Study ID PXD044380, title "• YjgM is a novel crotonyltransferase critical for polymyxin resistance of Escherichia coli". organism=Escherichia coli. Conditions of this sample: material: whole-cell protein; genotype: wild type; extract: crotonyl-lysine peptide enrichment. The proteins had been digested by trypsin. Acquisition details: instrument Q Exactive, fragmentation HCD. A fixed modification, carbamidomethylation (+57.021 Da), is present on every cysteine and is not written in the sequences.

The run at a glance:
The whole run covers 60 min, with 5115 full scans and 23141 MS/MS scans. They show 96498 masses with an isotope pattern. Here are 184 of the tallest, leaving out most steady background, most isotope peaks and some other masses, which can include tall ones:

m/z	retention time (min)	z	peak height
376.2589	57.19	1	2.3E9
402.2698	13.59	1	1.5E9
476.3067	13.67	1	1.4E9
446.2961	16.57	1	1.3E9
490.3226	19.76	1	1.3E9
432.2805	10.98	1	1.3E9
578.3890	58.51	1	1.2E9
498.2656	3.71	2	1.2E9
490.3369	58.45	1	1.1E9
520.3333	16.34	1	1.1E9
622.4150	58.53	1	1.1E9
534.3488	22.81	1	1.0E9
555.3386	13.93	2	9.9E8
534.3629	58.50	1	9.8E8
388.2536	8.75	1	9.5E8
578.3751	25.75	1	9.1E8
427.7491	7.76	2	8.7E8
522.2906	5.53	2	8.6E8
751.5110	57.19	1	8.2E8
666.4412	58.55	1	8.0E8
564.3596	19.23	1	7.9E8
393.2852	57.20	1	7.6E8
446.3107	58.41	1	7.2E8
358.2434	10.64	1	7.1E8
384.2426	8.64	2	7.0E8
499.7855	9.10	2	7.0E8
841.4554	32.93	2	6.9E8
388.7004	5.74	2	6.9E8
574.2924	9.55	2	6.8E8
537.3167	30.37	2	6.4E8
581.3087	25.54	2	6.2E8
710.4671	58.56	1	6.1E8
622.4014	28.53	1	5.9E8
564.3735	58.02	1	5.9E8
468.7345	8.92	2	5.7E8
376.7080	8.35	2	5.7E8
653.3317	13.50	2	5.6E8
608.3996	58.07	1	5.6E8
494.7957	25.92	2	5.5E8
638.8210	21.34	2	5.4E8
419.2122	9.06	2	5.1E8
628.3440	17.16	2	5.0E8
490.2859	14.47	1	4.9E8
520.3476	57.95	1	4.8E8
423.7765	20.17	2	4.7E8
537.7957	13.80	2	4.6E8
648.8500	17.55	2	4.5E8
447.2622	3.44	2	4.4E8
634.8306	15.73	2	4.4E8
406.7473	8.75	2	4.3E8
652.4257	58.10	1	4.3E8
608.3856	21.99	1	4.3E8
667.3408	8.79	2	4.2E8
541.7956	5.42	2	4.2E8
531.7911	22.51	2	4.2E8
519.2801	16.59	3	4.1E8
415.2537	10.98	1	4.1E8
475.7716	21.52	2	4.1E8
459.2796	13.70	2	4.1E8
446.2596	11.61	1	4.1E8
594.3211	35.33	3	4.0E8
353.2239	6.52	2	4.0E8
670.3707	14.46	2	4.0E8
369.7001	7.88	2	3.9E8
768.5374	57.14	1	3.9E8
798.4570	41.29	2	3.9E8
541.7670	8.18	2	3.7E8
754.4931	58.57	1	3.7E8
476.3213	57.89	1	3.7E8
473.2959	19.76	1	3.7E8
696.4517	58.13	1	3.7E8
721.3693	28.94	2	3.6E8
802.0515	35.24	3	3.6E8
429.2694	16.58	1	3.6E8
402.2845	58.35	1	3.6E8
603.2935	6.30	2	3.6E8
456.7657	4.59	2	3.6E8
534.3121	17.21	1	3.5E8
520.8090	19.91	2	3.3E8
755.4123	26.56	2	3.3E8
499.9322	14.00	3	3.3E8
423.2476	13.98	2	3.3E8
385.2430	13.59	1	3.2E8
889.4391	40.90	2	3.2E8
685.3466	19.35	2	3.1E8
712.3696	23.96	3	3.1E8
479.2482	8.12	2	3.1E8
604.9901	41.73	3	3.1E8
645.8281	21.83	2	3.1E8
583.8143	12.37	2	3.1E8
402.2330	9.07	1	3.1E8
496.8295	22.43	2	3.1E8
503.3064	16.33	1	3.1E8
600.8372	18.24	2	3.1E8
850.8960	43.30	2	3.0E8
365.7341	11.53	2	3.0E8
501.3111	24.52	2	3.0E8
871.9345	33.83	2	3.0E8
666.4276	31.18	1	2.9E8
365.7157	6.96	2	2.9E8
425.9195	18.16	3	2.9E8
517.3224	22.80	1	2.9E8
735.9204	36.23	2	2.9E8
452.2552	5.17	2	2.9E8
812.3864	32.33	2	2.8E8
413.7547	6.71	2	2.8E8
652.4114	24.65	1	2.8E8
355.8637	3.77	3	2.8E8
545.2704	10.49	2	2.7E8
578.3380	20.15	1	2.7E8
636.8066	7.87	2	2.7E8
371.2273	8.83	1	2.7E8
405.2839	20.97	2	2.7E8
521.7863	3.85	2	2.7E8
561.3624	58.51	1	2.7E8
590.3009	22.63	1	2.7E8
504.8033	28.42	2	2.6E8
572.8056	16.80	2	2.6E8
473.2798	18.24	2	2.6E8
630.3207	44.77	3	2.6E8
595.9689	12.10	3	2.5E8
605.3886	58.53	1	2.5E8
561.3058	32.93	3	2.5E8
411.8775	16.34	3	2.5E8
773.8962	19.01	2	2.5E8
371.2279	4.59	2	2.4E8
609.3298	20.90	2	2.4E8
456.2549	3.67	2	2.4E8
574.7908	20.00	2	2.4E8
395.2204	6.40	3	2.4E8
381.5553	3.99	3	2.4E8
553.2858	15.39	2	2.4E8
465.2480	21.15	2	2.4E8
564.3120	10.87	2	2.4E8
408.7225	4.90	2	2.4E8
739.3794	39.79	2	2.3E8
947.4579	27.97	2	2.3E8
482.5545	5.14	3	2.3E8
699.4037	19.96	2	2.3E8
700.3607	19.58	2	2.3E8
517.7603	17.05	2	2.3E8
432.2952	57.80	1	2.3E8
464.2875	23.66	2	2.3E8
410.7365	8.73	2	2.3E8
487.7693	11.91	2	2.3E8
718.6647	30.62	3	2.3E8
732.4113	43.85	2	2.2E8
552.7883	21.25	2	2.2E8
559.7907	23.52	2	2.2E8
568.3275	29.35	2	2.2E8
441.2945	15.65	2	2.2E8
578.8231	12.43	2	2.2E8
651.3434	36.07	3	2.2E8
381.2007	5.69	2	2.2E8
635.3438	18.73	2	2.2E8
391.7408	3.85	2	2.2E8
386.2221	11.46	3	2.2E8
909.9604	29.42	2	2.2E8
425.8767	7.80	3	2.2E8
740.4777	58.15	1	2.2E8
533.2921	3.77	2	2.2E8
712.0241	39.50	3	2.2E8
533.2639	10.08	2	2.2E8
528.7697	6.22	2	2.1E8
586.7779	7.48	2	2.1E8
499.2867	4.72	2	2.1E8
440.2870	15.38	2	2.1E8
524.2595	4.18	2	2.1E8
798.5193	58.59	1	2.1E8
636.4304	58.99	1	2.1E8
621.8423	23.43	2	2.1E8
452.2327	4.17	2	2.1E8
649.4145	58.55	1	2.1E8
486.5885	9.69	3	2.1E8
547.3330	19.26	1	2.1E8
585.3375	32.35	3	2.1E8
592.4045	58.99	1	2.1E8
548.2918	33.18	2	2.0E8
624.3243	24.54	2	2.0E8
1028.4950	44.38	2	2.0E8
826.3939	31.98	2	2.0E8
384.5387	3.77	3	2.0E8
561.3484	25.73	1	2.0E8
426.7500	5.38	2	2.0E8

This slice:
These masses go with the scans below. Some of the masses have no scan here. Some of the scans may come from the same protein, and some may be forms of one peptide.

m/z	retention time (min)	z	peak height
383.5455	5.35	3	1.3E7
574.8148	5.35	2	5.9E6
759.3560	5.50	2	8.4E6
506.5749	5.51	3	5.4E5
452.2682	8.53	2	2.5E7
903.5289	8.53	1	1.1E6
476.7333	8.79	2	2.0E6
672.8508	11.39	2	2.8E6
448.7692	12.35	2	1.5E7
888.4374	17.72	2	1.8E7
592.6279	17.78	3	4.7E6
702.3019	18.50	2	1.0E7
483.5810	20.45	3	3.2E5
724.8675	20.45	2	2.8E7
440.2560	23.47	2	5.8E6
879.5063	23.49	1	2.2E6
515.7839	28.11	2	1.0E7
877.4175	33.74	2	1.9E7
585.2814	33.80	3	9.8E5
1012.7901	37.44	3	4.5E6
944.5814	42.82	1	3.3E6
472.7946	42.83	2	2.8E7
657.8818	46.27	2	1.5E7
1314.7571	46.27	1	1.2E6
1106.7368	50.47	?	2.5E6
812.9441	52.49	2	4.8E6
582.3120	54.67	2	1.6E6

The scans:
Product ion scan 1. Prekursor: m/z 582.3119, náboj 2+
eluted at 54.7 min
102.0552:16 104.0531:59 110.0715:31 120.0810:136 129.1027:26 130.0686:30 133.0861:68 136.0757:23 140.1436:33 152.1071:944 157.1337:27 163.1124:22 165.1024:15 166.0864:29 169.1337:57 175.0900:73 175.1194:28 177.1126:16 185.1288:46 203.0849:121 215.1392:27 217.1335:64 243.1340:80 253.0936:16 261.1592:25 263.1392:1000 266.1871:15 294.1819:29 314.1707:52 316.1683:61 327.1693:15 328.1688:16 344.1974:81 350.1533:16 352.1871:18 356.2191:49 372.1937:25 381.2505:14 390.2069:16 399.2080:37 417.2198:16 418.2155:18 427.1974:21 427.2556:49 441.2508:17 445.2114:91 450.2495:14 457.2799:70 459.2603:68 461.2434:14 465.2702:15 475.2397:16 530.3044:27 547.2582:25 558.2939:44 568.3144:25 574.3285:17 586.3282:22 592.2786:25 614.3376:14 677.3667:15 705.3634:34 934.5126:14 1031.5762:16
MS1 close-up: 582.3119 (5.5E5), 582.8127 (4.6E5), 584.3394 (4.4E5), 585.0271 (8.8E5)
Fragment assignments:
- y1 +F, 166.0864
- y2 +P, 263.1392
- y3 +K[Crotonyl], 459.2603
- b2 +MA, 203.0849
- b3 +L, 316.1683
- b4 +E, 445.2114
- b5 +L, 558.2939
- b6 +F, 705.3634
- y3-H2O, 441.2508
- b4-H2O, 427.1974
- a2, 175.0900
- a4, 417.2198
- a5, 530.3044
- a6, 677.3667
- int AL-CO, 157.1337
- int AL, 185.1288
- int LE-CO, 215.1392
- int LE, 243.1340
- int LF, 261.1592
- int K[Crotonyl]P-CO, 266.1871
- int K[Crotonyl]P, 294.1819
- int ALE, 314.1707
- int FK[Crotonyl], 344.1974
- int LEL, 356.2191
- int ALEL, 427.2556
- int LFK[Crotonyl], 457.2799
- immonium E, 102.0552
- immonium M, 104.0531
- immonium F, 120.0810
ID: MALELFK[Crotonyl]PF - probable

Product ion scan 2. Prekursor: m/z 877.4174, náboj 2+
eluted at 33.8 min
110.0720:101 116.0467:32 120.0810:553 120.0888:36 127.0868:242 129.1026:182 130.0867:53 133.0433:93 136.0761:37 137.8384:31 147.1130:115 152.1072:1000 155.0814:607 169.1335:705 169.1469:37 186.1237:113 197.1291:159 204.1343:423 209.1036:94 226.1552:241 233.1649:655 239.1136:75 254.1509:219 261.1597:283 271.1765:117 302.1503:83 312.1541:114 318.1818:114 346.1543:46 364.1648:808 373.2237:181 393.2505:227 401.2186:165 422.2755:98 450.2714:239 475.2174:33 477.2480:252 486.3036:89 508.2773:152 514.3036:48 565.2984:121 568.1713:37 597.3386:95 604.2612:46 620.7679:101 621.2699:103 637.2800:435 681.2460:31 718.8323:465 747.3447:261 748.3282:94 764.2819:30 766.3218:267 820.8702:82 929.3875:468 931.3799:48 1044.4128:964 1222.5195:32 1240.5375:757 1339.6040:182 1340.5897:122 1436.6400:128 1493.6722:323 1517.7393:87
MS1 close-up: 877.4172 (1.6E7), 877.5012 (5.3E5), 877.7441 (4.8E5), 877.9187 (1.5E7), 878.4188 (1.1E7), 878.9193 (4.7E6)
Fragment assignments:
- y1 +K, 147.1130
- y2 +G, 204.1343
- y3 +C, 364.1648
- y4 +L, 477.2480
- y5 +C, 637.2800
- y6 +E, 766.3218
- y7 +Y, 929.3875
- y8 +D, 1044.4128
- y9 +K[Crotonyl], 1240.5375
- y9²⁺, 620.7679
- y10 +V, 1339.6040
- y11²⁺ +P, 718.8323
- y12 +G, 1493.6722
- y12²⁺, 747.3447
- y13²⁺ +F, 820.8702
- b2 +IF, 261.1597
- b3 +G, 318.1818
- b5 +PV, 514.3036
- y1-H2O, 129.1026
- y1-NH3, 130.0867
- y2-H2O, 186.1237
- y3-H2O, 346.1543
- y9-H2O, 1222.5195
- a2, 233.1649
- int GP-CO, 127.0868
- int GP, 155.0814
- int PV-CO, 169.1335
- int PV, 197.1291
- int GPV, 254.1509
- int FGP, 302.1503
- int K[Crotonyl]D, 312.1541
- int PVK[Crotonyl], 393.2505
- int FGPV, 401.2186
- int GPVK[Crotonyl], 450.2714
- int K[Crotonyl]DY, 475.2174
- int PVK[Crotonyl]D, 508.2773
- int DYEC, 568.1713
- int K[Crotonyl]DYE, 604.2612
- immonium F, 120.0810
- immonium C(cam), 133.0433
- immonium Y, 136.0761
- y9²⁺ 13C, 621.2699
ID: IFGPVK[Crotonyl]DYECLCGK - secure

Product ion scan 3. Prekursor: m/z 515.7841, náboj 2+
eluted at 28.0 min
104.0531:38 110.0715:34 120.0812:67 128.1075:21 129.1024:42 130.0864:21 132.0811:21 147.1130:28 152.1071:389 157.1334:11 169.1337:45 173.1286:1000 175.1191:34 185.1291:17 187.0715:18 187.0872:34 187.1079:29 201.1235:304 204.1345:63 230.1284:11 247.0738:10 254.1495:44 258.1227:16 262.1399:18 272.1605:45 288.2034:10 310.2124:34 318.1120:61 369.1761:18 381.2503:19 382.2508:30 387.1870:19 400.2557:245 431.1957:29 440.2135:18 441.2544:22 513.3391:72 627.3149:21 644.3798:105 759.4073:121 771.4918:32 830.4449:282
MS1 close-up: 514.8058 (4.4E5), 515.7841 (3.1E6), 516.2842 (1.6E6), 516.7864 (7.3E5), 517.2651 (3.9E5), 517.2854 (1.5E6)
Fragment assignments:
- y1 +K, 147.1130
- y2 +G, 204.1345
- y3 +K[Crotonyl], 400.2557
- y4 +I, 513.3391
- y5 +M, 644.3798
- y6 +D, 759.4073
- y7 +A, 830.4449
- b2 +SL, 201.1235
- b3 +A, 272.1605
- b4 +D, 387.1870
- y1-H2O, 129.1024
- y1-NH3, 130.0864
- y2-NH3, 187.1079
- b3-H2O, 254.1495
- b4-H2O, 369.1761
- a2, 173.1286
- int LA-CO, 157.1334
- int LA, 185.1291
- int AD, 187.0715
- int DM, 247.0738
- int IK[Crotonyl], 310.2124
- int ADM, 318.1120
- int LADM, 431.1957
- int MIK[Crotonyl], 441.2544
- immonium M, 104.0531
ID: SLADMIK[Crotonyl]GK - secure

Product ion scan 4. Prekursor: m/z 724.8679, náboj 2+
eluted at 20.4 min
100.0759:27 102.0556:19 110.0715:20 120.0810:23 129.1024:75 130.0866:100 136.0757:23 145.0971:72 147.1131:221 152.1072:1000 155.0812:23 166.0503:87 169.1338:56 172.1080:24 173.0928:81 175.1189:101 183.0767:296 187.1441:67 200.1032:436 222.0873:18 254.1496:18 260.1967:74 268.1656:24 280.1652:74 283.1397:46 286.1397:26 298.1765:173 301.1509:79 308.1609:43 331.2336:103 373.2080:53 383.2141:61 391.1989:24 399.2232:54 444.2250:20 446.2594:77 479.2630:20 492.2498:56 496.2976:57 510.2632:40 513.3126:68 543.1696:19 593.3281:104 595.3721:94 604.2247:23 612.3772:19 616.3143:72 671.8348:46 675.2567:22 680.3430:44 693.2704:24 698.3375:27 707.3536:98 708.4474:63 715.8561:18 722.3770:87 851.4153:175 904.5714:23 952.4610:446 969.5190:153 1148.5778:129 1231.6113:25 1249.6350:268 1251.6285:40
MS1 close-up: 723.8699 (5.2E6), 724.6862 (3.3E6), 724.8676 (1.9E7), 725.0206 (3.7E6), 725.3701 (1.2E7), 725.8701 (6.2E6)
Fragment assignments:
- y1 +K, 147.1131
- y2 +I, 260.1967
- y3 +A, 331.2336
- y4 +D, 446.2594
- y5 +F, 593.3281
- y6 +E, 722.3770
- y7 +E, 851.4153
- y8 +T, 952.4610
- y9 +K[Crotonyl], 1148.5778
- y10 +T, 1249.6350
- b2 +AQ, 200.1032
- b3 +T, 301.1509
- y1-H2O, 129.1024
- y1-NH3, 130.0866
- y10-H2O, 1231.6113
- y10-H2O²⁺, 616.3143
- y11-H2O²⁺, 680.3430
- b2-NH3, 183.0767
- b3-H2O, 283.1397
- b4-H2O, 479.2630
- a2, 172.1080
- prec-H2O²⁺, 715.8561
- int TK[Crotonyl]-H2O, 280.1652
- int TK[Crotonyl], 298.1765
- int TK[Crotonyl]T, 399.2232
- immonium E, 102.0556
- immonium F, 120.0810
ID: AQTK[Crotonyl]TEEFDAIK - secure

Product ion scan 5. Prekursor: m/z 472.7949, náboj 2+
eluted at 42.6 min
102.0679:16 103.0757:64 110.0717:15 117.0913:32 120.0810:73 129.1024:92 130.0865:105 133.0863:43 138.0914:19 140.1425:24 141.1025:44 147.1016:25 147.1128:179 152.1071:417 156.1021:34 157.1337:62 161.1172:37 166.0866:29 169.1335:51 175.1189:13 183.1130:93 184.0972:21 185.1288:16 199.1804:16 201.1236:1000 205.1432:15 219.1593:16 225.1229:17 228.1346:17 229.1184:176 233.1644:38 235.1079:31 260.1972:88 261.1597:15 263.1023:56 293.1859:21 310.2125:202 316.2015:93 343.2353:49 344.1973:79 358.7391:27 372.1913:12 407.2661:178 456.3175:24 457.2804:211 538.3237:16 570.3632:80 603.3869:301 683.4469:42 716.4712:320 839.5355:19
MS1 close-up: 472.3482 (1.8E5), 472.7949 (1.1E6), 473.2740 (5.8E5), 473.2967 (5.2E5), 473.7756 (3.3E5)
Fragment assignments:
- y1 +K, 147.1128
- y2 +L, 260.1972
- y3 +F, 407.2661
- y4 +K[Crotonyl], 603.3869
- y5 +L, 716.4712
- y5²⁺, 358.7391
- b2 +DL, 229.1184
- b4 +LK[Crotonyl], 538.3237
- y1-H2O, 129.1024
- y1-NH3, 130.0865
- a2, 201.1236
- int FL-CO, 233.1644
- int FL, 261.1597
- int LK[Crotonyl], 310.2125
- int K[Crotonyl]F-CO, 316.2015
- int K[Crotonyl]F, 344.1973
- int LK[Crotonyl]F, 457.2804
- int LLK[Crotonyl]F, 570.3632
- immonium F, 120.0810
ID: DLLK[Crotonyl]FLK - secure

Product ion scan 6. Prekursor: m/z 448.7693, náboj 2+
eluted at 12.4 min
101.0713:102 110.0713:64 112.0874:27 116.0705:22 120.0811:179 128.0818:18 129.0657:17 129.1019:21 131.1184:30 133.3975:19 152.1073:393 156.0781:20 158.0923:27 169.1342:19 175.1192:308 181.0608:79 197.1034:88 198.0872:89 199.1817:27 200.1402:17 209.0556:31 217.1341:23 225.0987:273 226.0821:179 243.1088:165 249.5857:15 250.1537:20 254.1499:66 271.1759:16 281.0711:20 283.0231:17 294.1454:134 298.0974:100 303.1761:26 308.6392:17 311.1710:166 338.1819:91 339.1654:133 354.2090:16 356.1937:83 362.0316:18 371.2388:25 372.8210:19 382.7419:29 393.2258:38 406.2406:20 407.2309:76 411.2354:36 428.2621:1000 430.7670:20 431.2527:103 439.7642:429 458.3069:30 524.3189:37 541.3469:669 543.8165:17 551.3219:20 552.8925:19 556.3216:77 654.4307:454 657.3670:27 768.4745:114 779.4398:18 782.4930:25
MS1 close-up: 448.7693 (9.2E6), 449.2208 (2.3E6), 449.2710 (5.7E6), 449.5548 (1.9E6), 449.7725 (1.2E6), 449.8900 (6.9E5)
Fragment assignments:
- y1 +R, 175.1192
- y2 +K[Crotonyl], 371.2388
- y3 +G, 428.2621
- y4 +L, 541.3469
- y4²⁺, 271.1759
- y5 +L, 654.4307
- y6 +N, 768.4745
- b2 +QN, 243.1088
- b3 +L, 356.1937
- y1-NH3, 158.0923
- y3-NH3, 411.2354
- y4-NH3, 524.3189
- b2-H2O, 225.0987
- b2-NH3, 226.0821
- b3-H2O, 338.1819
- b3-NH3, 339.1654
- a1, 101.0713
- prec-H2O²⁺, 439.7642
- int GK[Crotonyl], 254.1499
- immonium R-NH3, 112.0874
ID: QNLLGK[Crotonyl]R - secure

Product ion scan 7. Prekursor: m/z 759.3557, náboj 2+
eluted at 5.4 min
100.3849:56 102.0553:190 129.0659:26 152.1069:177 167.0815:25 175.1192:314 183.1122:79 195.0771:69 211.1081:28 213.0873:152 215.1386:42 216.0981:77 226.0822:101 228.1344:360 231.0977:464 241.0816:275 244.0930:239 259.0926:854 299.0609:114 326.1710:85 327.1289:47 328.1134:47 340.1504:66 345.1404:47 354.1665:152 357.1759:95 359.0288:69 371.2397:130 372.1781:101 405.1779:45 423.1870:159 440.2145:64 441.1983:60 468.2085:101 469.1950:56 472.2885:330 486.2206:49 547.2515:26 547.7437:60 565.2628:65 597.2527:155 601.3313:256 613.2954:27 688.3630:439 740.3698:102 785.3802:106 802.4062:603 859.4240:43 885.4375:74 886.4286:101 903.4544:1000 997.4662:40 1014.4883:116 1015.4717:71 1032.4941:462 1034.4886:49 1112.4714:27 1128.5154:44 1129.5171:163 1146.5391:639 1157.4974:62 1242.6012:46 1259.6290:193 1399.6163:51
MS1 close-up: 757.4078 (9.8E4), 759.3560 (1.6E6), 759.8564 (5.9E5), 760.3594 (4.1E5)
Fragment assignments:
- y1 +R, 175.1192
- y2 +K[Crotonyl], 371.2397
- y3 +T, 472.2885
- y4 +E, 601.3313
- y5 +S, 688.3630
- y6 +N, 802.4062
- y7 +T, 903.4544
- y8 +E, 1032.4941
- y9 +N, 1146.5391
- y10 +L, 1259.6290
- b2 +EE, 259.0926
- b3 +L, 372.1781
- b4 +N, 486.2206
- y6-NH3, 785.3802
- y7-H2O, 885.4375
- y7-NH3, 886.4286
- y8-H2O, 1014.4883
- y8-NH3, 1015.4717
- y9-NH3, 1129.5171
- y9-NH3²⁺, 565.2628
- y10-NH3, 1242.6012
- b2-H2O, 241.0816
- b3-H2O, 354.1665
- b4-H2O, 468.2085
- b4-NH3, 469.1950
- b5-H2O, 597.2527
- a1, 102.0553
- a2, 231.0977
- int TN, 216.0981
- int NE-H2O, 226.0822
- int LN, 228.1344
- int NE, 244.0930
- int NET-H2O, 327.1289
- int NET, 345.1404
- int ELN, 357.1759
ID: EELNETNSETK[Crotonyl]R - secure

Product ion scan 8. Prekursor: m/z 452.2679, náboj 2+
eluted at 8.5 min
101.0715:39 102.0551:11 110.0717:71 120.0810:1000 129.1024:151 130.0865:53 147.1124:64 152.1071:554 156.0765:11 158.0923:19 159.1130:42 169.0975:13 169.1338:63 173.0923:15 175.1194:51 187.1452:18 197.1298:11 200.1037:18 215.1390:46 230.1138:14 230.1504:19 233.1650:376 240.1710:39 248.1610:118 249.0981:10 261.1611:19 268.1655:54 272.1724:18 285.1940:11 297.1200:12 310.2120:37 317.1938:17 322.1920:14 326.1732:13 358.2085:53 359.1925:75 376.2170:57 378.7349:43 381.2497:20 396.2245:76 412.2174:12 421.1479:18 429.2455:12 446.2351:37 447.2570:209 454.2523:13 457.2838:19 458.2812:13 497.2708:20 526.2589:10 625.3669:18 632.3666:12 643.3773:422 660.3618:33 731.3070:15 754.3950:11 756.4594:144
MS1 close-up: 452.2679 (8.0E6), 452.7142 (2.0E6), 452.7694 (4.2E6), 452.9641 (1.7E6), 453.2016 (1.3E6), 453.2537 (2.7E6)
Fragment assignments:
- y1 +K, 147.1124
- y2 +T, 248.1610
- y3 +Q, 376.2170
- y4 +A, 447.2570
- y5 +K[Crotonyl], 643.3773
- y5²⁺, 322.1920
- y6 +L, 756.4594
- y6²⁺, 378.7349
- b2 +FL, 261.1611
- b3 +K[Crotonyl], 457.2838
- y1-H2O, 129.1024
- y1-NH3, 130.0865
- y2-H2O, 230.1504
- y3-H2O, 358.2085
- y3-NH3, 359.1925
- y4-H2O, 429.2455
- y5-H2O, 625.3669
- a2, 233.1650
- int AQ, 200.1037
- int QT, 230.1138
- int K[Crotonyl]A-CO, 240.1710
- int K[Crotonyl]A, 268.1655
- int LK[Crotonyl], 310.2120
- int LK[Crotonyl]A, 381.2497
- int K[Crotonyl]AQ, 396.2245
- int K[Crotonyl]AQT, 497.2708
- immonium Q, 101.0715
- immonium F, 120.0810
ID: FLK[Crotonyl]AQTK - secure

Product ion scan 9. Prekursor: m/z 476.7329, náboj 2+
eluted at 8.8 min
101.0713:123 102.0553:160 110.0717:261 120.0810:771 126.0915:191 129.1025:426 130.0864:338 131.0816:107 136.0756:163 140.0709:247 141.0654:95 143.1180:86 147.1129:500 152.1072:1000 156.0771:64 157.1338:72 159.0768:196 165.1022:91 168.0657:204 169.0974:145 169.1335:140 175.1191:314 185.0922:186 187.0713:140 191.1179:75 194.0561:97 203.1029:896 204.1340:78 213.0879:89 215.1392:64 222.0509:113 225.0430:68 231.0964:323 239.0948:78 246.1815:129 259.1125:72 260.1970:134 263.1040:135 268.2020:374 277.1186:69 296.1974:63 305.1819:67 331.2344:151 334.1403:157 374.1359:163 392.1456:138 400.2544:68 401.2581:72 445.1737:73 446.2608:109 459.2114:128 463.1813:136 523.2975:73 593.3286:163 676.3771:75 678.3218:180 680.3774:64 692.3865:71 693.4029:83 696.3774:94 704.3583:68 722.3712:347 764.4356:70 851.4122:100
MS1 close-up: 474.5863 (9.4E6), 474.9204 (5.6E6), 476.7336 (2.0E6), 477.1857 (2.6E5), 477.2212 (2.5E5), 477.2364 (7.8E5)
Against scan 4, the neutral mass is about 496.27 Da lighter. Recurring here: scan 4's y1, y2, y3, y4, y5, y6 and y7.
Fragment assignments:
- y1 +K, 147.1129
- y2 +I, 260.1970
- y3 +A, 331.2344
- y4 +D, 446.2608
- y5 +F, 593.3286
- y6 +E, 722.3712
- y7 +E, 851.4122
- b2 +TE, 231.0964
- y1-H2O, 129.1025
- y1-NH3, 130.0864
- y6-H2O, 704.3583
- b2-H2O, 213.0879
- a2, 203.1029
- int FDA, 334.1403
- int EFD-H2O, 374.1359
- int EFD, 392.1456
- int EFDA, 463.1813
- immonium E, 102.0553
- immonium F, 120.0810
ID: TEEFDAIK - secure

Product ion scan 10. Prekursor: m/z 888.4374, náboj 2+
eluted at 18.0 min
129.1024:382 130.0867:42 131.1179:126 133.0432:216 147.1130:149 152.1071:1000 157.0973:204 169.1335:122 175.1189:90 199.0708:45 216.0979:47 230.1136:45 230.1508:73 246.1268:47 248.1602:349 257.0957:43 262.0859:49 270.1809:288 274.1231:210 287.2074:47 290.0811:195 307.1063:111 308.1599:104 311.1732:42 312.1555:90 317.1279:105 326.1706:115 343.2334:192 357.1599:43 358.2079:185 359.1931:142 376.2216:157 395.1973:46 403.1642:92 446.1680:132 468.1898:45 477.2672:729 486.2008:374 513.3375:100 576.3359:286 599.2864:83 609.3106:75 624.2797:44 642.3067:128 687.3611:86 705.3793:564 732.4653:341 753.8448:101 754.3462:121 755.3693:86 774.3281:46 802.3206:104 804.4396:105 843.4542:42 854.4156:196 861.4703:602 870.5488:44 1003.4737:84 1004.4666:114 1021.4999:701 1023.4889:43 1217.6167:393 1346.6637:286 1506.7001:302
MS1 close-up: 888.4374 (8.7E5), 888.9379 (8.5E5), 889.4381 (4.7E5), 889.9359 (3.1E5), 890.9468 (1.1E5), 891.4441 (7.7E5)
Fragment assignments:
- y1 +K, 147.1130
- y2 +T, 248.1602
- y3 +Q, 376.2216
- y4 +T, 477.2672
- y5 +V, 576.3359
- y6 +E, 705.3793
- y7 +V, 804.4396
- y8 +G, 861.4703
- y9 +C, 1021.4999
- y10 +K[Crotonyl], 1217.6167
- y10²⁺, 609.3106
- y11 +E, 1346.6637
- y12 +C, 1506.7001
- y12²⁺, 753.8448
- b2 +GV, 157.0973
- b3 +I, 270.1809
- b6 +CEK[Crotonyl], 755.3693
- y1-NH3, 130.0867
- y2-H2O, 230.1508
- y3-H2O, 358.2079
- y3-NH3, 359.1931
- y6-H2O, 687.3611
- y8-H2O, 843.4542
- y9-NH3, 1004.4666
- a2, 129.1024
- int TQ, 230.1136
- int IC-CO, 246.1268
- int CE-CO, 262.0859
- int IC, 274.1231
- int CE, 290.0811
- int EK[Crotonyl]-H2O, 308.1599
- int CGV, 317.1279
- int EK[Crotonyl], 326.1706
- int K[Crotonyl]C, 357.1599
- int ICE, 403.1642
- int CGVE, 446.1680
- int CEK[Crotonyl]-H2O, 468.1898
- int CEK[Crotonyl], 486.2008
- int ICEK[Crotonyl], 599.2864
- immonium C(cam), 133.0432
- y12²⁺ 13C, 754.3462
ID: GVICEK[Crotonyl]CGVEVTQTK - secure

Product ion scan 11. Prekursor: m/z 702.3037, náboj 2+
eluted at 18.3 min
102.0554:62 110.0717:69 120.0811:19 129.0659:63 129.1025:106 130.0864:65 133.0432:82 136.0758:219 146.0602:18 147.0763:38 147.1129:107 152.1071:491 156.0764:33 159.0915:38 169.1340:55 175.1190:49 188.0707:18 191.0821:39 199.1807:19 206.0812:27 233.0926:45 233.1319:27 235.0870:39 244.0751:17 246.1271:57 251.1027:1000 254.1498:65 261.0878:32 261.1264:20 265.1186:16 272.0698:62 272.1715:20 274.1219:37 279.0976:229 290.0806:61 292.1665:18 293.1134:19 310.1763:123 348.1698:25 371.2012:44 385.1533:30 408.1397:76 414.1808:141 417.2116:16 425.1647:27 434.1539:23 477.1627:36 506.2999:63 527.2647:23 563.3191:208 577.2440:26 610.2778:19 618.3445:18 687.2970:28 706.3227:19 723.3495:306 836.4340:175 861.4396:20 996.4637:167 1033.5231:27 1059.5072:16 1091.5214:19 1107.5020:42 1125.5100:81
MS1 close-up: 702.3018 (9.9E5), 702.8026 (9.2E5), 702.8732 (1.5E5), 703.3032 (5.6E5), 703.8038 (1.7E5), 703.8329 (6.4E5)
Fragment assignments:
- y1 +K, 147.1129
- y2 +Y, 310.1763
- y3 +K[Crotonyl], 506.2999
- y4 +G, 563.3191
- y5 +C, 723.3495
- y6 +L, 836.4340
- y7 +C, 996.4637
- y8 +E, 1125.5100
- b2 +DY, 279.0976
- b3 +E, 408.1397
- y1-H2O, 129.1025
- y1-NH3, 130.0864
- y2-H2O, 292.1665
- y5-NH3, 706.3227
- y8-H2O, 1107.5020
- b2-H2O, 261.0878
- a2, 251.1027
- int CL-CO, 246.1271
- int GK[Crotonyl], 254.1498
- int YE-CO, 265.1186
- int EC-H2O, 272.0698
- int CL, 274.1219
- int EC, 290.0806
- int YE, 293.1134
- int CGK[Crotonyl], 414.1808
- int GK[Crotonyl]Y, 417.2116
- int CLC, 434.1539
- int LCGK[Crotonyl], 527.2647
- int CGK[Crotonyl]Y, 577.2440
- immonium E, 102.0554
- immonium C(cam), 133.0432
- immonium Y, 136.0758
ID: DYECLCGK[Crotonyl]YK - secure

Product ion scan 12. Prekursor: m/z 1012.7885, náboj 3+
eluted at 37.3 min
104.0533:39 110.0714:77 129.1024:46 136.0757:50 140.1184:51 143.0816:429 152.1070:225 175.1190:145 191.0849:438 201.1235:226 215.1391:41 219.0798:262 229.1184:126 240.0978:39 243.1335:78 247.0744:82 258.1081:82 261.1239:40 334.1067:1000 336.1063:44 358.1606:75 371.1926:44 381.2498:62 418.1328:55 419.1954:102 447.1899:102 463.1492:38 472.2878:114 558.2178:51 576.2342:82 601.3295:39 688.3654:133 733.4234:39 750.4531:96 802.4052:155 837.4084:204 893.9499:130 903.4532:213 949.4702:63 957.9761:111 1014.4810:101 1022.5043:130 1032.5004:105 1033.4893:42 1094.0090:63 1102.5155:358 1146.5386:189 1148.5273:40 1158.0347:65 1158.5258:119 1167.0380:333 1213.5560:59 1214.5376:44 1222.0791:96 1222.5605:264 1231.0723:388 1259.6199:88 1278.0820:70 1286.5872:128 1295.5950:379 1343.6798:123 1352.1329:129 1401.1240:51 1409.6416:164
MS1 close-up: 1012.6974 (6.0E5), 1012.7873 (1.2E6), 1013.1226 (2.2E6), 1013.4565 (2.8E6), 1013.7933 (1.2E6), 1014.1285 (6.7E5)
Relative to scan 7, the neutral mass is about 1518.65 Da heavier. Shared peaks include that scan's y3, y4, y5, y6, y7, y8, y9 and y10.
Fragment assignments:
- y1 +R, 175.1190
- y3 +TK[Crotonyl], 472.2878
- y4 +E, 601.3295
- y5 +S, 688.3654
- y6 +N, 802.4052
- y7 +T, 903.4532
- y8 +E, 1032.5004
- y9 +N, 1146.5386
- y10 +L, 1259.6199
- y13²⁺ +REE, 837.4084
- y14²⁺ +L, 893.9499
- y15²⁺ +Q, 957.9761
- y16²⁺ +E, 1022.5043
- y17²⁺ +C, 1102.5155
- y18²⁺ +E, 1167.0380
- y19²⁺ +Q, 1231.0723
- y20²⁺ +E, 1295.5950
- y21²⁺ +L, 1352.1329
- y22²⁺ +D, 1409.6416
- b2 +SM, 219.0798
- b3 +D, 334.1067
- b4 +L, 447.1899
- b5 +E, 576.2342
- y8-H2O, 1014.4810
- y15-NH3²⁺, 949.4702
- y17-NH3²⁺, 1094.0090
- y18-H2O²⁺, 1158.0347
- y18-NH3²⁺, 1158.5258
- y19-NH3²⁺, 1222.5605
- y20-H2O²⁺, 1286.5872
- y22-NH3²⁺, 1401.1240
- b5-H2O, 558.2178
- a2, 191.0849
- a4, 419.1954
- int DL-CO, 201.1235
- int LE-CO, 215.1391
- int DL, 229.1184
- int EQ-H2O, 240.0978
- int LE, 243.1335
- int MD, 247.0744
- int EQ, 258.1081
- int DLE, 358.1606
- int LEQ, 371.1926
- immonium M, 104.0533
ID: SMDLEQECEQLREELNETNSETK[Crotonyl]R - secure

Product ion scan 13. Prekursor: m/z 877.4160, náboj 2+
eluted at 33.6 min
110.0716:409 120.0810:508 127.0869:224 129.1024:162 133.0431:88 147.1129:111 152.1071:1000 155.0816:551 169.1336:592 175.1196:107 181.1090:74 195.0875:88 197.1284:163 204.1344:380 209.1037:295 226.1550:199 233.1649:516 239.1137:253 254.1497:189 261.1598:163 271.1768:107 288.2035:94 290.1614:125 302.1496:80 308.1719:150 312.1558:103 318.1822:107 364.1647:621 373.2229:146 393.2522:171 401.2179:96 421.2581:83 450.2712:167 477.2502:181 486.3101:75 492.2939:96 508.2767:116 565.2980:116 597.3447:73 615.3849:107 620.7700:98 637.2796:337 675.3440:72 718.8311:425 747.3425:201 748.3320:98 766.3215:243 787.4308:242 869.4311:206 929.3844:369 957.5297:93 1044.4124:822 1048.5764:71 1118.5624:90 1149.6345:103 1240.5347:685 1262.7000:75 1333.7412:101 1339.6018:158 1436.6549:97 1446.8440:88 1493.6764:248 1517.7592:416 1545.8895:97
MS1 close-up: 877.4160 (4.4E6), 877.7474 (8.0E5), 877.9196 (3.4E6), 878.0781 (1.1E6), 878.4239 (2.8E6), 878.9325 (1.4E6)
Same precursor as scan 2 and at about the same time. Recurring here: that scan's y7, y8, y9, y9²⁺, y10, y11²⁺, y12 and y12²⁺.
Fragment assignments:
- y1 +K, 147.1129
- y2 +G, 204.1344
- y3 +C, 364.1647
- y4 +L, 477.2502
- y5 +C, 637.2796
- y6 +E, 766.3215
- y7 +Y, 929.3844
- y8 +D, 1044.4124
- y9 +K[Crotonyl], 1240.5347
- y9²⁺, 620.7700
- y10 +V, 1339.6018
- y11 +P, 1436.6549
- y11²⁺, 718.8311
- y12 +G, 1493.6764
- y12²⁺, 747.3425
- b2 +IF, 261.1598
- b3 +G, 318.1822
- y1-H2O, 129.1024
- a2, 233.1649
- int GP-CO, 127.0869
- int GP, 155.0816
- int PV-CO, 169.1336
- int PV, 197.1284
- int GPV, 254.1497
- int FGP, 302.1496
- int K[Crotonyl]D, 312.1558
- int PVK[Crotonyl], 393.2522
- int FGPV, 401.2179
- int GPVK[Crotonyl], 450.2712
- int PVK[Crotonyl]D, 508.2767
- immonium F, 120.0810
- immonium C(cam), 133.0431
ID: IFGPVK[Crotonyl]DYECLCGK - secure

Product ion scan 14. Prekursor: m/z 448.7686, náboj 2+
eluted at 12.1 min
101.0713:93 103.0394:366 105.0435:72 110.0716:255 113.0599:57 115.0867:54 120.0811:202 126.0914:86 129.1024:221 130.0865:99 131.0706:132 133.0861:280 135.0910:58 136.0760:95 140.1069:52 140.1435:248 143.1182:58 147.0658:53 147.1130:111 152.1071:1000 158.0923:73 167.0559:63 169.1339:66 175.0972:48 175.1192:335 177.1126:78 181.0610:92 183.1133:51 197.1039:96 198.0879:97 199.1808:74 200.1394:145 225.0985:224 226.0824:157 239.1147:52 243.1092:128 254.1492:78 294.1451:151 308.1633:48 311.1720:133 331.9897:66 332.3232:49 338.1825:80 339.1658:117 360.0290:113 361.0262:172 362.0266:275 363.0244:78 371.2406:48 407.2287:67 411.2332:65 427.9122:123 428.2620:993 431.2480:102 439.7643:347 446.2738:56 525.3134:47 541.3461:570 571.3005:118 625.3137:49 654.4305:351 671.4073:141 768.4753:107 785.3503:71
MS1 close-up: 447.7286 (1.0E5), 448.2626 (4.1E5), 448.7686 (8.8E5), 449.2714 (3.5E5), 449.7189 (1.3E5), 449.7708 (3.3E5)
The same precursor as scan 6 and at about the same time. Shared peaks include that scan's b2, y1, y2, y3, y4, y5 and y6.
Fragment assignments:
- y1 +R, 175.1192
- y2 +K[Crotonyl], 371.2406
- y3 +G, 428.2620
- y4 +L, 541.3461
- y5 +L, 654.4305
- y6 +N, 768.4753
- b2 +QN, 243.1092
- y1-NH3, 158.0923
- y3-NH3, 411.2332
- b2-H2O, 225.0985
- b2-NH3, 226.0824
- b3-H2O, 338.1825
- b3-NH3, 339.1658
- a1, 101.0713
- prec-H2O²⁺, 439.7643
ID: QNLLGK[Crotonyl]R - secure

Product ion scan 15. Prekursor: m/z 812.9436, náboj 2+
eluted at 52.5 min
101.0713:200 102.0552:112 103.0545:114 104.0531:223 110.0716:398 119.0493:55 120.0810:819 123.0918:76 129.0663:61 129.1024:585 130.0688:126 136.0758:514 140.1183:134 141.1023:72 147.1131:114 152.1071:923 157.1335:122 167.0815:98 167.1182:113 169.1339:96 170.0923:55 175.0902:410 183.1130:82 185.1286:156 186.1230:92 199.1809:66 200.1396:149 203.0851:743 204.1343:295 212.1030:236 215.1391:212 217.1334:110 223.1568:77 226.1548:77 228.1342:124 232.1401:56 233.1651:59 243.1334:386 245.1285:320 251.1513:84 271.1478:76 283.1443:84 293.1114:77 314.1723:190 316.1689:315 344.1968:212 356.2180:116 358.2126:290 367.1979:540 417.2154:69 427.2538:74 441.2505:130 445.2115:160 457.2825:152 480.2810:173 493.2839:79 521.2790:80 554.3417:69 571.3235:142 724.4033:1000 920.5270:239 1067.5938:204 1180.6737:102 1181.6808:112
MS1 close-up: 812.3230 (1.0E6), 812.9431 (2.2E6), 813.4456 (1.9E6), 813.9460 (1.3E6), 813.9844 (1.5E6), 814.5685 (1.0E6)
Against scan 1, the neutral mass is about 461.26 Da heavier. Recurring here: that scan's b2, b3 and b4. Moved by the same mass: scan 1's y2 to 724.4033 (y6 here), y3 to 920.5270 (y7 here).
Fragment assignments:
- y1 +K, 147.1131
- y2 +G, 204.1343
- y3 +Y, 367.1979
- y4 +I, 480.2810
- y6 +PF, 724.4033
- y7 +K[Crotonyl], 920.5270
- y8 +F, 1067.5938
- y9 +L, 1180.6737
- b2 +MA, 203.0851
- b3 +L, 316.1689
- b4 +E, 445.2115
- y1-H2O, 129.1024
- y2-H2O, 186.1230
- a2, 175.0902
- a4, 417.2154
- int AL-CO, 157.1335
- int AL, 185.1286
- int LE-CO, 215.1391
- int PF-CO, 217.1334
- int LE, 243.1334
- int PF, 245.1285
- int ALE, 314.1723
- int FK[Crotonyl], 344.1968
- int LEL, 356.2180
- int PFI, 358.2126
- int ALEL, 427.2538
- int FK[Crotonyl]P, 441.2505
- int LFK[Crotonyl], 457.2825
- int PFIY, 521.2790
- immonium E, 102.0552
- immonium M, 104.0531
- immonium F, 120.0810
- immonium Y, 136.0758
- y9 13C, 1181.6808
ID: MALELFK[Crotonyl]PFIYGK - secure

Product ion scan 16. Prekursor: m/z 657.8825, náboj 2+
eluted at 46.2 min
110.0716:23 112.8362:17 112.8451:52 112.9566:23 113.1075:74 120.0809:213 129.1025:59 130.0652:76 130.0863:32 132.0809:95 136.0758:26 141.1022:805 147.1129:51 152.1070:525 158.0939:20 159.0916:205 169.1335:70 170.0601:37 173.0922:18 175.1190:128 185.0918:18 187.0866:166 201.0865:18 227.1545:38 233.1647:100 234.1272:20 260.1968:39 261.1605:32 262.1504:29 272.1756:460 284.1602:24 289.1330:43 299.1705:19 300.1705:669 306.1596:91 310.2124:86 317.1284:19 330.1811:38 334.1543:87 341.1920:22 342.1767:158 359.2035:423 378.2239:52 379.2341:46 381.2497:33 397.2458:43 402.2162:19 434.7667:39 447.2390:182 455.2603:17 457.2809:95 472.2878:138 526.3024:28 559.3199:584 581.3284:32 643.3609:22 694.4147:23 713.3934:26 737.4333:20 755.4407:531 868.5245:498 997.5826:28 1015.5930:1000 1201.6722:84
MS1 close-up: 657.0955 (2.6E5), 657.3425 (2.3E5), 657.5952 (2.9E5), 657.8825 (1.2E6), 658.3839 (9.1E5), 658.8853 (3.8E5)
Fragment assignments:
- y1 +R, 175.1190
- y2 +S, 262.1504
- y3 +P, 359.2035
- y4 +L, 472.2878
- y5 +S, 559.3199
- y6 +K[Crotonyl], 755.4407
- y6²⁺, 378.2239
- y7 +L, 868.5245
- y7²⁺, 434.7667
- y8 +F, 1015.5930
- y9 +W, 1201.6722
- b2 +IW, 300.1705
- b3 +F, 447.2390
- y1-NH3, 158.0939
- y3-H2O, 341.1920
- y3-NH3, 342.1767
- y4-NH3, 455.2603
- y6-H2O, 737.4333
- y8-H2O, 997.5826
- a2, 272.1756
- int PS, 185.0918
- int FL-CO, 233.1647
- int FL, 261.1605
- int K[Crotonyl]S, 284.1602
- int WF-CO, 306.1596
- int LK[Crotonyl], 310.2124
- int WF, 334.1543
- int LK[Crotonyl]S-H2O, 379.2341
- int LK[Crotonyl]S, 397.2458
- int FLK[Crotonyl], 457.2809
- int WFLK[Crotonyl], 643.3609
- immonium F, 120.0809
- immonium W, 159.0916
ID: IWFLK[Crotonyl]SLPSR - probable

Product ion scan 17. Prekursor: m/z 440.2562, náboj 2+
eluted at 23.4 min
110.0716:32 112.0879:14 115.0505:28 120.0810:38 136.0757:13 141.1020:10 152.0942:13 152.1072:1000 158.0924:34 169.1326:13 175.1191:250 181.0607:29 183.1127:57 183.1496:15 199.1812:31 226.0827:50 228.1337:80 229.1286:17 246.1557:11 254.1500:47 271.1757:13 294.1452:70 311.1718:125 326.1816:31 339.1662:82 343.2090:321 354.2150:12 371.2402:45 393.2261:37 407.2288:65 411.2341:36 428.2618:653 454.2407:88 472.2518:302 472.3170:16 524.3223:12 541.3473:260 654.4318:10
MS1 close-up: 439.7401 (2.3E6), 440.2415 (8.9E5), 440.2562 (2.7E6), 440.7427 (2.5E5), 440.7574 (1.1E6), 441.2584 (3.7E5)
Compared with scan 14, this peptide measures about 17.02 Da lighter. The peaks in common include that scan's y1, y2, y3, y4 and y5. Shifted by that mass: that scan's b2 to 226.0827.
Fragment assignments:
- y1 +R, 175.1191
- y2 +K[Crotonyl], 371.2402
- y3 +G, 428.2618
- y4 +L, 541.3473
- y4²⁺, 271.1757
- y5 +L, 654.4318
- b2 +[Gln->pyro-Glu]-QN, 226.0827
- b3 +L, 339.1662
- y1-NH3, 158.0924
- y2-NH3, 354.2150
- y3-NH3, 411.2341
- y4-NH3, 524.3223
- a3, 311.1718
- immonium R-NH3, 112.0879
ID: [Gln->pyro-Glu]-QNLLGK[Crotonyl]R - secure

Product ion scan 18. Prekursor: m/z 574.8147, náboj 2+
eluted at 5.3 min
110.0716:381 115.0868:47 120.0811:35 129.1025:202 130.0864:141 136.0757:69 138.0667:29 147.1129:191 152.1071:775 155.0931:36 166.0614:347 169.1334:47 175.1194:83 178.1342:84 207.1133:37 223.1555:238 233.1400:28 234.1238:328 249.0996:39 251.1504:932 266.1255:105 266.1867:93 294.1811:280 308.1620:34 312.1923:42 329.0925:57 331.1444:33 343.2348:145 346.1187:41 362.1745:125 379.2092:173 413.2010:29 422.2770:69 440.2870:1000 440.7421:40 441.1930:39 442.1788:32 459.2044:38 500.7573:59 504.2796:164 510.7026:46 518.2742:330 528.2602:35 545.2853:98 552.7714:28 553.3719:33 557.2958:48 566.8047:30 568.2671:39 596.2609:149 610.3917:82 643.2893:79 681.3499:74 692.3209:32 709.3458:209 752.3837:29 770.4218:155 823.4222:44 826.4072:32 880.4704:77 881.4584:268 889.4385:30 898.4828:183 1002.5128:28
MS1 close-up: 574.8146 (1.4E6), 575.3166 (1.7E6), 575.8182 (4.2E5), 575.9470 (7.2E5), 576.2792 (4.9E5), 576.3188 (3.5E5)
Fragment assignments:
- y1 +K, 147.1129
- y2 +K[Crotonyl], 343.2348
- y3 +P, 440.2870
- y4 +L, 553.3719
- y5 +G, 610.3917
- y6 +C, 770.4218
- y7 +Q, 898.4828
- y8²⁺ +H, 518.2742
- b2 +LH, 251.1504
- b3 +Q, 379.2092
- b5 +CG, 596.2609
- b6 +L, 709.3458
- b8 +PK[Crotonyl], 1002.5128
- y1-H2O, 129.1025
- y1-NH3, 130.0864
- y3-H2O, 422.2770
- y7-NH3, 881.4584
- b2-H2O, 233.1400
- b6-NH3, 692.3209
- a2, 223.1555
- a5, 568.2671
- a6, 681.3499
- int HQ, 266.1255
- int PK[Crotonyl]-CO, 266.1867
- int PK[Crotonyl], 294.1811
- int CGL, 331.1444
- int QCG, 346.1187
- int QCGL, 459.2044
- immonium H, 110.0716
ID: LHQCGLPK[Crotonyl]K - secure

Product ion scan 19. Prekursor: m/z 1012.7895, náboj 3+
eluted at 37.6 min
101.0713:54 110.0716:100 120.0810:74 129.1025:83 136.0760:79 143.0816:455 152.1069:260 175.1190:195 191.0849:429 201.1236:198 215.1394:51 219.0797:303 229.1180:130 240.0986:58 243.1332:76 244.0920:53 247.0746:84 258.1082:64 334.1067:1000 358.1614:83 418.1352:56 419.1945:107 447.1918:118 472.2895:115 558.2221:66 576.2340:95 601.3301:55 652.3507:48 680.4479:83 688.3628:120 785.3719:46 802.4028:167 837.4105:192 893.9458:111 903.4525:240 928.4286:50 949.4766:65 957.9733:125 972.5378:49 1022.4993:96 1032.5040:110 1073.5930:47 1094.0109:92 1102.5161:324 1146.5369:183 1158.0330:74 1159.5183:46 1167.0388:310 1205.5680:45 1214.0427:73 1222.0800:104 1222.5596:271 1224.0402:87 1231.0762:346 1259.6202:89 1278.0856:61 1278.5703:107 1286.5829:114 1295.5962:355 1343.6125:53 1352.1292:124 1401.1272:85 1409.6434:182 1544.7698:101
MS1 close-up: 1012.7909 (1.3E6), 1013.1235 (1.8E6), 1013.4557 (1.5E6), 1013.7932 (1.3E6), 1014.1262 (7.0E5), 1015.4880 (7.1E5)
Same precursor as scan 12 and at about the same time. Recurring here: scan 12's y15²⁺, y16²⁺, y17²⁺, y18²⁺, y19²⁺, y20²⁺, y21²⁺ and y22²⁺.
Fragment assignments:
- y1 +R, 175.1190
- y3 +TK[Crotonyl], 472.2895
- y4 +E, 601.3301
- y5 +S, 688.3628
- y6 +N, 802.4028
- y7 +T, 903.4525
- y8 +E, 1032.5040
- y9 +N, 1146.5369
- y10 +L, 1259.6202
- y13²⁺ +REE, 837.4105
- y14²⁺ +L, 893.9458
- y15²⁺ +Q, 957.9733
- y16²⁺ +E, 1022.4993
- y17²⁺ +C, 1102.5161
- y18²⁺ +E, 1167.0388
- y19²⁺ +Q, 1231.0762
- y20²⁺ +E, 1295.5962
- y21²⁺ +L, 1352.1292
- y22²⁺ +D, 1409.6434
- b2 +SM, 219.0797
- b3 +D, 334.1067
- b4 +L, 447.1918
- b5 +E, 576.2340
- y6-NH3, 785.3719
- y17-NH3²⁺, 1094.0109
- y18-H2O²⁺, 1158.0330
- y19-NH3²⁺, 1222.5596
- y20-H2O²⁺, 1286.5829
- y21-NH3²⁺, 1343.6125
- y22-NH3²⁺, 1401.1272
- b5-H2O, 558.2221
- a2, 191.0849
- a4, 419.1945
- int DL-CO, 201.1236
- int LE-CO, 215.1394
- int DL, 229.1180
- int EQ-H2O, 240.0986
- int LE, 243.1332
- int NE, 244.0920
- int MD, 247.0746
- int EQ, 258.1082
- int DLE, 358.1614
- immonium Q, 101.0713
ID: SMDLEQECEQLREELNETNSETK[Crotonyl]R - secure

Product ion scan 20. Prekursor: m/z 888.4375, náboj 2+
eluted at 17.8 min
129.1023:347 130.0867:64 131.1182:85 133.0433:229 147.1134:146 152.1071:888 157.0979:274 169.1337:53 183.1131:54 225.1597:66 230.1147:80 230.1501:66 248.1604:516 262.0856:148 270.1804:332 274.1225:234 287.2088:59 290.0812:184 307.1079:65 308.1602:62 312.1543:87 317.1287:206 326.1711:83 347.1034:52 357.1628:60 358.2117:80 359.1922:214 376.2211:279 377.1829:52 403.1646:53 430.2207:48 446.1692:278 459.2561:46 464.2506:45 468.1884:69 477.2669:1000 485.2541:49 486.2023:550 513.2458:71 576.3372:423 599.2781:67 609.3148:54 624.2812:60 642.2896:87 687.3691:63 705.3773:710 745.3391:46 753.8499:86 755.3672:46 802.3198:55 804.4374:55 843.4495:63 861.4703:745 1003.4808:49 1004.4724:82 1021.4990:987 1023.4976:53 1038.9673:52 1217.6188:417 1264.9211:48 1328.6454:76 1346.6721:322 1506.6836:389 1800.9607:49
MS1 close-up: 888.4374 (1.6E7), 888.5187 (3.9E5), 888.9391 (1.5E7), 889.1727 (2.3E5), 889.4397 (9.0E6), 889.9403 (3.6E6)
Same precursor as scan 10 and at about the same time. Shared peaks include that scan's y7, y8, y9, y10, y10²⁺, y11, y12 and y12²⁺.
Fragment assignments:
- y1 +K, 147.1134
- y2 +T, 248.1604
- y3 +Q, 376.2211
- y4 +T, 477.2669
- y5 +V, 576.3372
- y6 +E, 705.3773
- y7 +V, 804.4374
- y8 +G, 861.4703
- y9 +C, 1021.4990
- y10 +K[Crotonyl], 1217.6188
- y10²⁺, 609.3148
- y11 +E, 1346.6721
- y12 +C, 1506.6836
- y12²⁺, 753.8499
- b2 +GV, 157.0979
- b3 +I, 270.1804
- b6 +CEK[Crotonyl], 755.3672
- y1-NH3, 130.0867
- y2-H2O, 230.1501
- y3-H2O, 358.2117
- y3-NH3, 359.1922
- y4-H2O, 459.2561
- y6-H2O, 687.3691
- y8-H2O, 843.4495
- y9-H2O, 1003.4808
- y9-NH3, 1004.4724
- y11-H2O, 1328.6454
- y12-NH3²⁺, 745.3391
- a2, 129.1023
- int TQ, 230.1147
- int CE-CO, 262.0856
- int IC, 274.1225
- int CE, 290.0812
- int EK[Crotonyl]-H2O, 308.1602
- int CGV, 317.1287
- int EK[Crotonyl], 326.1711
- int ICE, 403.1646
- int CGVE, 446.1692
- int CEK[Crotonyl]-H2O, 468.1884
- int CEK[Crotonyl], 486.2023
- int K[Crotonyl]CGV, 513.2458
- immonium C(cam), 133.0433
ID: GVICEK[Crotonyl]CGVEVTQTK - secure

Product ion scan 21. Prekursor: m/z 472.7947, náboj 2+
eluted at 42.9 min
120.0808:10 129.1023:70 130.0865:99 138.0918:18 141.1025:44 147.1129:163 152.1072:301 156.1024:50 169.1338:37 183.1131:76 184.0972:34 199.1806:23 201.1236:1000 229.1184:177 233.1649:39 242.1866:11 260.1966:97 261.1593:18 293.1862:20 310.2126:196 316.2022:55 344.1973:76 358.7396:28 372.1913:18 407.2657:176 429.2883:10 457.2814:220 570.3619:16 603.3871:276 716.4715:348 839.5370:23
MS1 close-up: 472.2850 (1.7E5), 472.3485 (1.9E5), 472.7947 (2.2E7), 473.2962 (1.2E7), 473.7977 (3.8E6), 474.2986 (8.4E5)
Same precursor as scan 5 and at about the same time. The peaks in common include that scan's b2, y1, y2, y3, y4, y5 and y5²⁺.
Fragment assignments:
- y1 +K, 147.1129
- y2 +L, 260.1966
- y3 +F, 407.2657
- y4 +K[Crotonyl], 603.3871
- y5 +L, 716.4715
- y5²⁺, 358.7396
- b2 +DL, 229.1184
- y1-H2O, 129.1023
- y1-NH3, 130.0865
- y2-H2O, 242.1866
- a2, 201.1236
- int FL-CO, 233.1649
- int FL, 261.1593
- int LK[Crotonyl], 310.2126
- int K[Crotonyl]F-CO, 316.2022
- int K[Crotonyl]F, 344.1973
- int LK[Crotonyl]F, 457.2814
- int LLK[Crotonyl]F, 570.3619
- immonium F, 120.0808
ID: DLLK[Crotonyl]FLK - secure

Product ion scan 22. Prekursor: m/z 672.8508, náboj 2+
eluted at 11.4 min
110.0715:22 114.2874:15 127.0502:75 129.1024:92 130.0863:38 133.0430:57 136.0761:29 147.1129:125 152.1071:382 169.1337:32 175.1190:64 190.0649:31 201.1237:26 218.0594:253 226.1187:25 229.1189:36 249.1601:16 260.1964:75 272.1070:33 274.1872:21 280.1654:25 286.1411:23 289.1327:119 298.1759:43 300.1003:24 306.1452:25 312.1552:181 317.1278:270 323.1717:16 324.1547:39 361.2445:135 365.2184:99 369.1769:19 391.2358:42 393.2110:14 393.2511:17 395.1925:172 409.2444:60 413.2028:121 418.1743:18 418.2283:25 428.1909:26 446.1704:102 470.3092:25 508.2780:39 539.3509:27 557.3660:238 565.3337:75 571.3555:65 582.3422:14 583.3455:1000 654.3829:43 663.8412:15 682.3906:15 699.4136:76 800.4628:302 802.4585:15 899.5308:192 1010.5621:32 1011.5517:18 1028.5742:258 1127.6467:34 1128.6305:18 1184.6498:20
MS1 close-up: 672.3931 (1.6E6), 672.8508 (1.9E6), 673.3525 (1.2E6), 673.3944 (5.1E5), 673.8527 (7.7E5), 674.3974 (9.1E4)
Fragment assignments:
- y1 +R, 175.1190
- y2 +V, 274.1872
- y3 +K[Crotonyl], 470.3092
- y4 +T, 571.3555
- y5 +Q, 699.4136
- y6 +T, 800.4628
- y7 +V, 899.5308
- y8 +E, 1028.5742
- y9 +V, 1127.6467
- b2 +CG, 218.0594
- b3 +V, 317.1278
- b4 +E, 446.1704
- y5-NH3, 682.3906
- y8-H2O, 1010.5621
- y8-NH3, 1011.5517
- a1, 133.0430
- a2, 190.0649
- a3, 289.1327
- a4, 418.1743
- prec-H2O²⁺, 663.8412
- int GVE, 286.1411
ID: CGVEVTQTK[Crotonyl]VR - secure

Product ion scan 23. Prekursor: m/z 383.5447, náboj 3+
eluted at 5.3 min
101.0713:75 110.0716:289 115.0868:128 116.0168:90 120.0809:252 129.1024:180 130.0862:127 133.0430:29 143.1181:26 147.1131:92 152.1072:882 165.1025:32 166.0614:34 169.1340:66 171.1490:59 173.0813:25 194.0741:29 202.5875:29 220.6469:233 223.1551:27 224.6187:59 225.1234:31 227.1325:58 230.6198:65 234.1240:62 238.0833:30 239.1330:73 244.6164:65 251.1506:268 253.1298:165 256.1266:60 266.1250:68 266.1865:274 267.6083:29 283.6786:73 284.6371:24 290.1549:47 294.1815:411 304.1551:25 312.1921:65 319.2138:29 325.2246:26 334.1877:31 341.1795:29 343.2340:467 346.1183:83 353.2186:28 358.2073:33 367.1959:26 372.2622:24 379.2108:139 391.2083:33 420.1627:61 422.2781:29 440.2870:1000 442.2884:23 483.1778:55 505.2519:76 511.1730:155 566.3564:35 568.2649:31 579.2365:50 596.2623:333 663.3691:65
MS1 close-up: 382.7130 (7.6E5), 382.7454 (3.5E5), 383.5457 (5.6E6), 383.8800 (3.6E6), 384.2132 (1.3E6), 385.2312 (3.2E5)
Same neutral mass as scan 18, in a different charge state and at about the same time. Shared peaks include that scan's b2, b3, b5, y1, y2 and y3.
Fragment assignments:
- y1 +K, 147.1131
- y2 +K[Crotonyl], 343.2340
- y3 +P, 440.2870
- y3²⁺, 220.6469
- b2 +LH, 251.1506
- b3 +Q, 379.2108
- b5 +CG, 596.2623
- y1-H2O, 129.1024
- y1-NH3, 130.0862
- y2-H2O, 325.2246
- y3-H2O, 422.2781
- b5-NH3, 579.2365
- a2, 223.1551
- a5, 568.2649
- int HQ, 266.1250
- int PK[Crotonyl]-CO, 266.1865
- int PK[Crotonyl], 294.1815
- int QCG, 346.1183
- int HQCG, 483.1778
- immonium Q, 101.0713
- immonium H, 110.0716
- immonium C(cam), 133.0430
ID: LHQCGLPK[Crotonyl]K - secure

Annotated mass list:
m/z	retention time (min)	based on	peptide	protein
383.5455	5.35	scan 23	LHQCGLPK[Crotonyl]K	rpoC
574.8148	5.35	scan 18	LHQCGLPK[Crotonyl]K	rpoC
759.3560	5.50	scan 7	EELNETNSETK[Crotonyl]R	rpoC
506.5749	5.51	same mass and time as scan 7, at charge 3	EELNETNSETK[Crotonyl]R	rpoC
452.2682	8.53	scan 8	FLK[Crotonyl]AQTK	rpoC
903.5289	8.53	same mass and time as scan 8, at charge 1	FLK[Crotonyl]AQTK	rpoC
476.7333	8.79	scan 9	TEEFDAIK	rpoC
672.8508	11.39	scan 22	CGVEVTQTK[Crotonyl]VR	rpoC
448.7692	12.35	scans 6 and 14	QNLLGK[Crotonyl]R	rpoC
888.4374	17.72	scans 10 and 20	GVICEK[Crotonyl]CGVEVTQTK	rpoC
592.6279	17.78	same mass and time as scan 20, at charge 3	GVICEK[Crotonyl]CGVEVTQTK	rpoC
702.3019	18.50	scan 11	DYECLCGK[Crotonyl]YK	rpoC
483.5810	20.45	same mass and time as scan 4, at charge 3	AQTK[Crotonyl]TEEFDAIK	rpoC
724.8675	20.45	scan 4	AQTK[Crotonyl]TEEFDAIK	rpoC
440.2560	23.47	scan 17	[Gln->pyro-Glu]-QNLLGK[Crotonyl]R	rpoC
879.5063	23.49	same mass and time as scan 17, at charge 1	[Gln->pyro-Glu]-QNLLGK[Crotonyl]R	rpoC
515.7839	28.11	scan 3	SLADMIK[Crotonyl]GK	rpoC
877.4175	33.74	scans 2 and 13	IFGPVK[Crotonyl]DYECLCGK	rpoC
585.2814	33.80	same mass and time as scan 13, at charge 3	IFGPVK[Crotonyl]DYECLCGK	rpoC
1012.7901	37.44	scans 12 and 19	SMDLEQECEQLREELNETNSETK[Crotonyl]R	rpoC
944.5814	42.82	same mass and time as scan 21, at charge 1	DLLK[Crotonyl]FLK	rpoC
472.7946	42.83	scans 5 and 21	DLLK[Crotonyl]FLK	rpoC
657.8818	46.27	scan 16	IWFLK[Crotonyl]SLPSR	rpoC
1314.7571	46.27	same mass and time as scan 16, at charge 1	IWFLK[Crotonyl]SLPSR	rpoC
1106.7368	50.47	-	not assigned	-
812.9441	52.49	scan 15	MALELFK[Crotonyl]PFIYGK	rpoC
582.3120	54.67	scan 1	MALELFK[Crotonyl]PF	rpoC

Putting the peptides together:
- Scans 1, 2, 3, 4, 5, 6, 7, 8, 9, 10, 11, 12, 13, 14, 15, 16, 17, 18, 19, 20, 21, 22 and 23: 16 peptides of DNA-directed RNA polymerase subunit beta' (rpoC, P0A8T8). These scans cover residues 3-21, 61-76, 82-98, 114-123, 191-214, 326-334, 340-346 and 363-384 of its 1407 residues.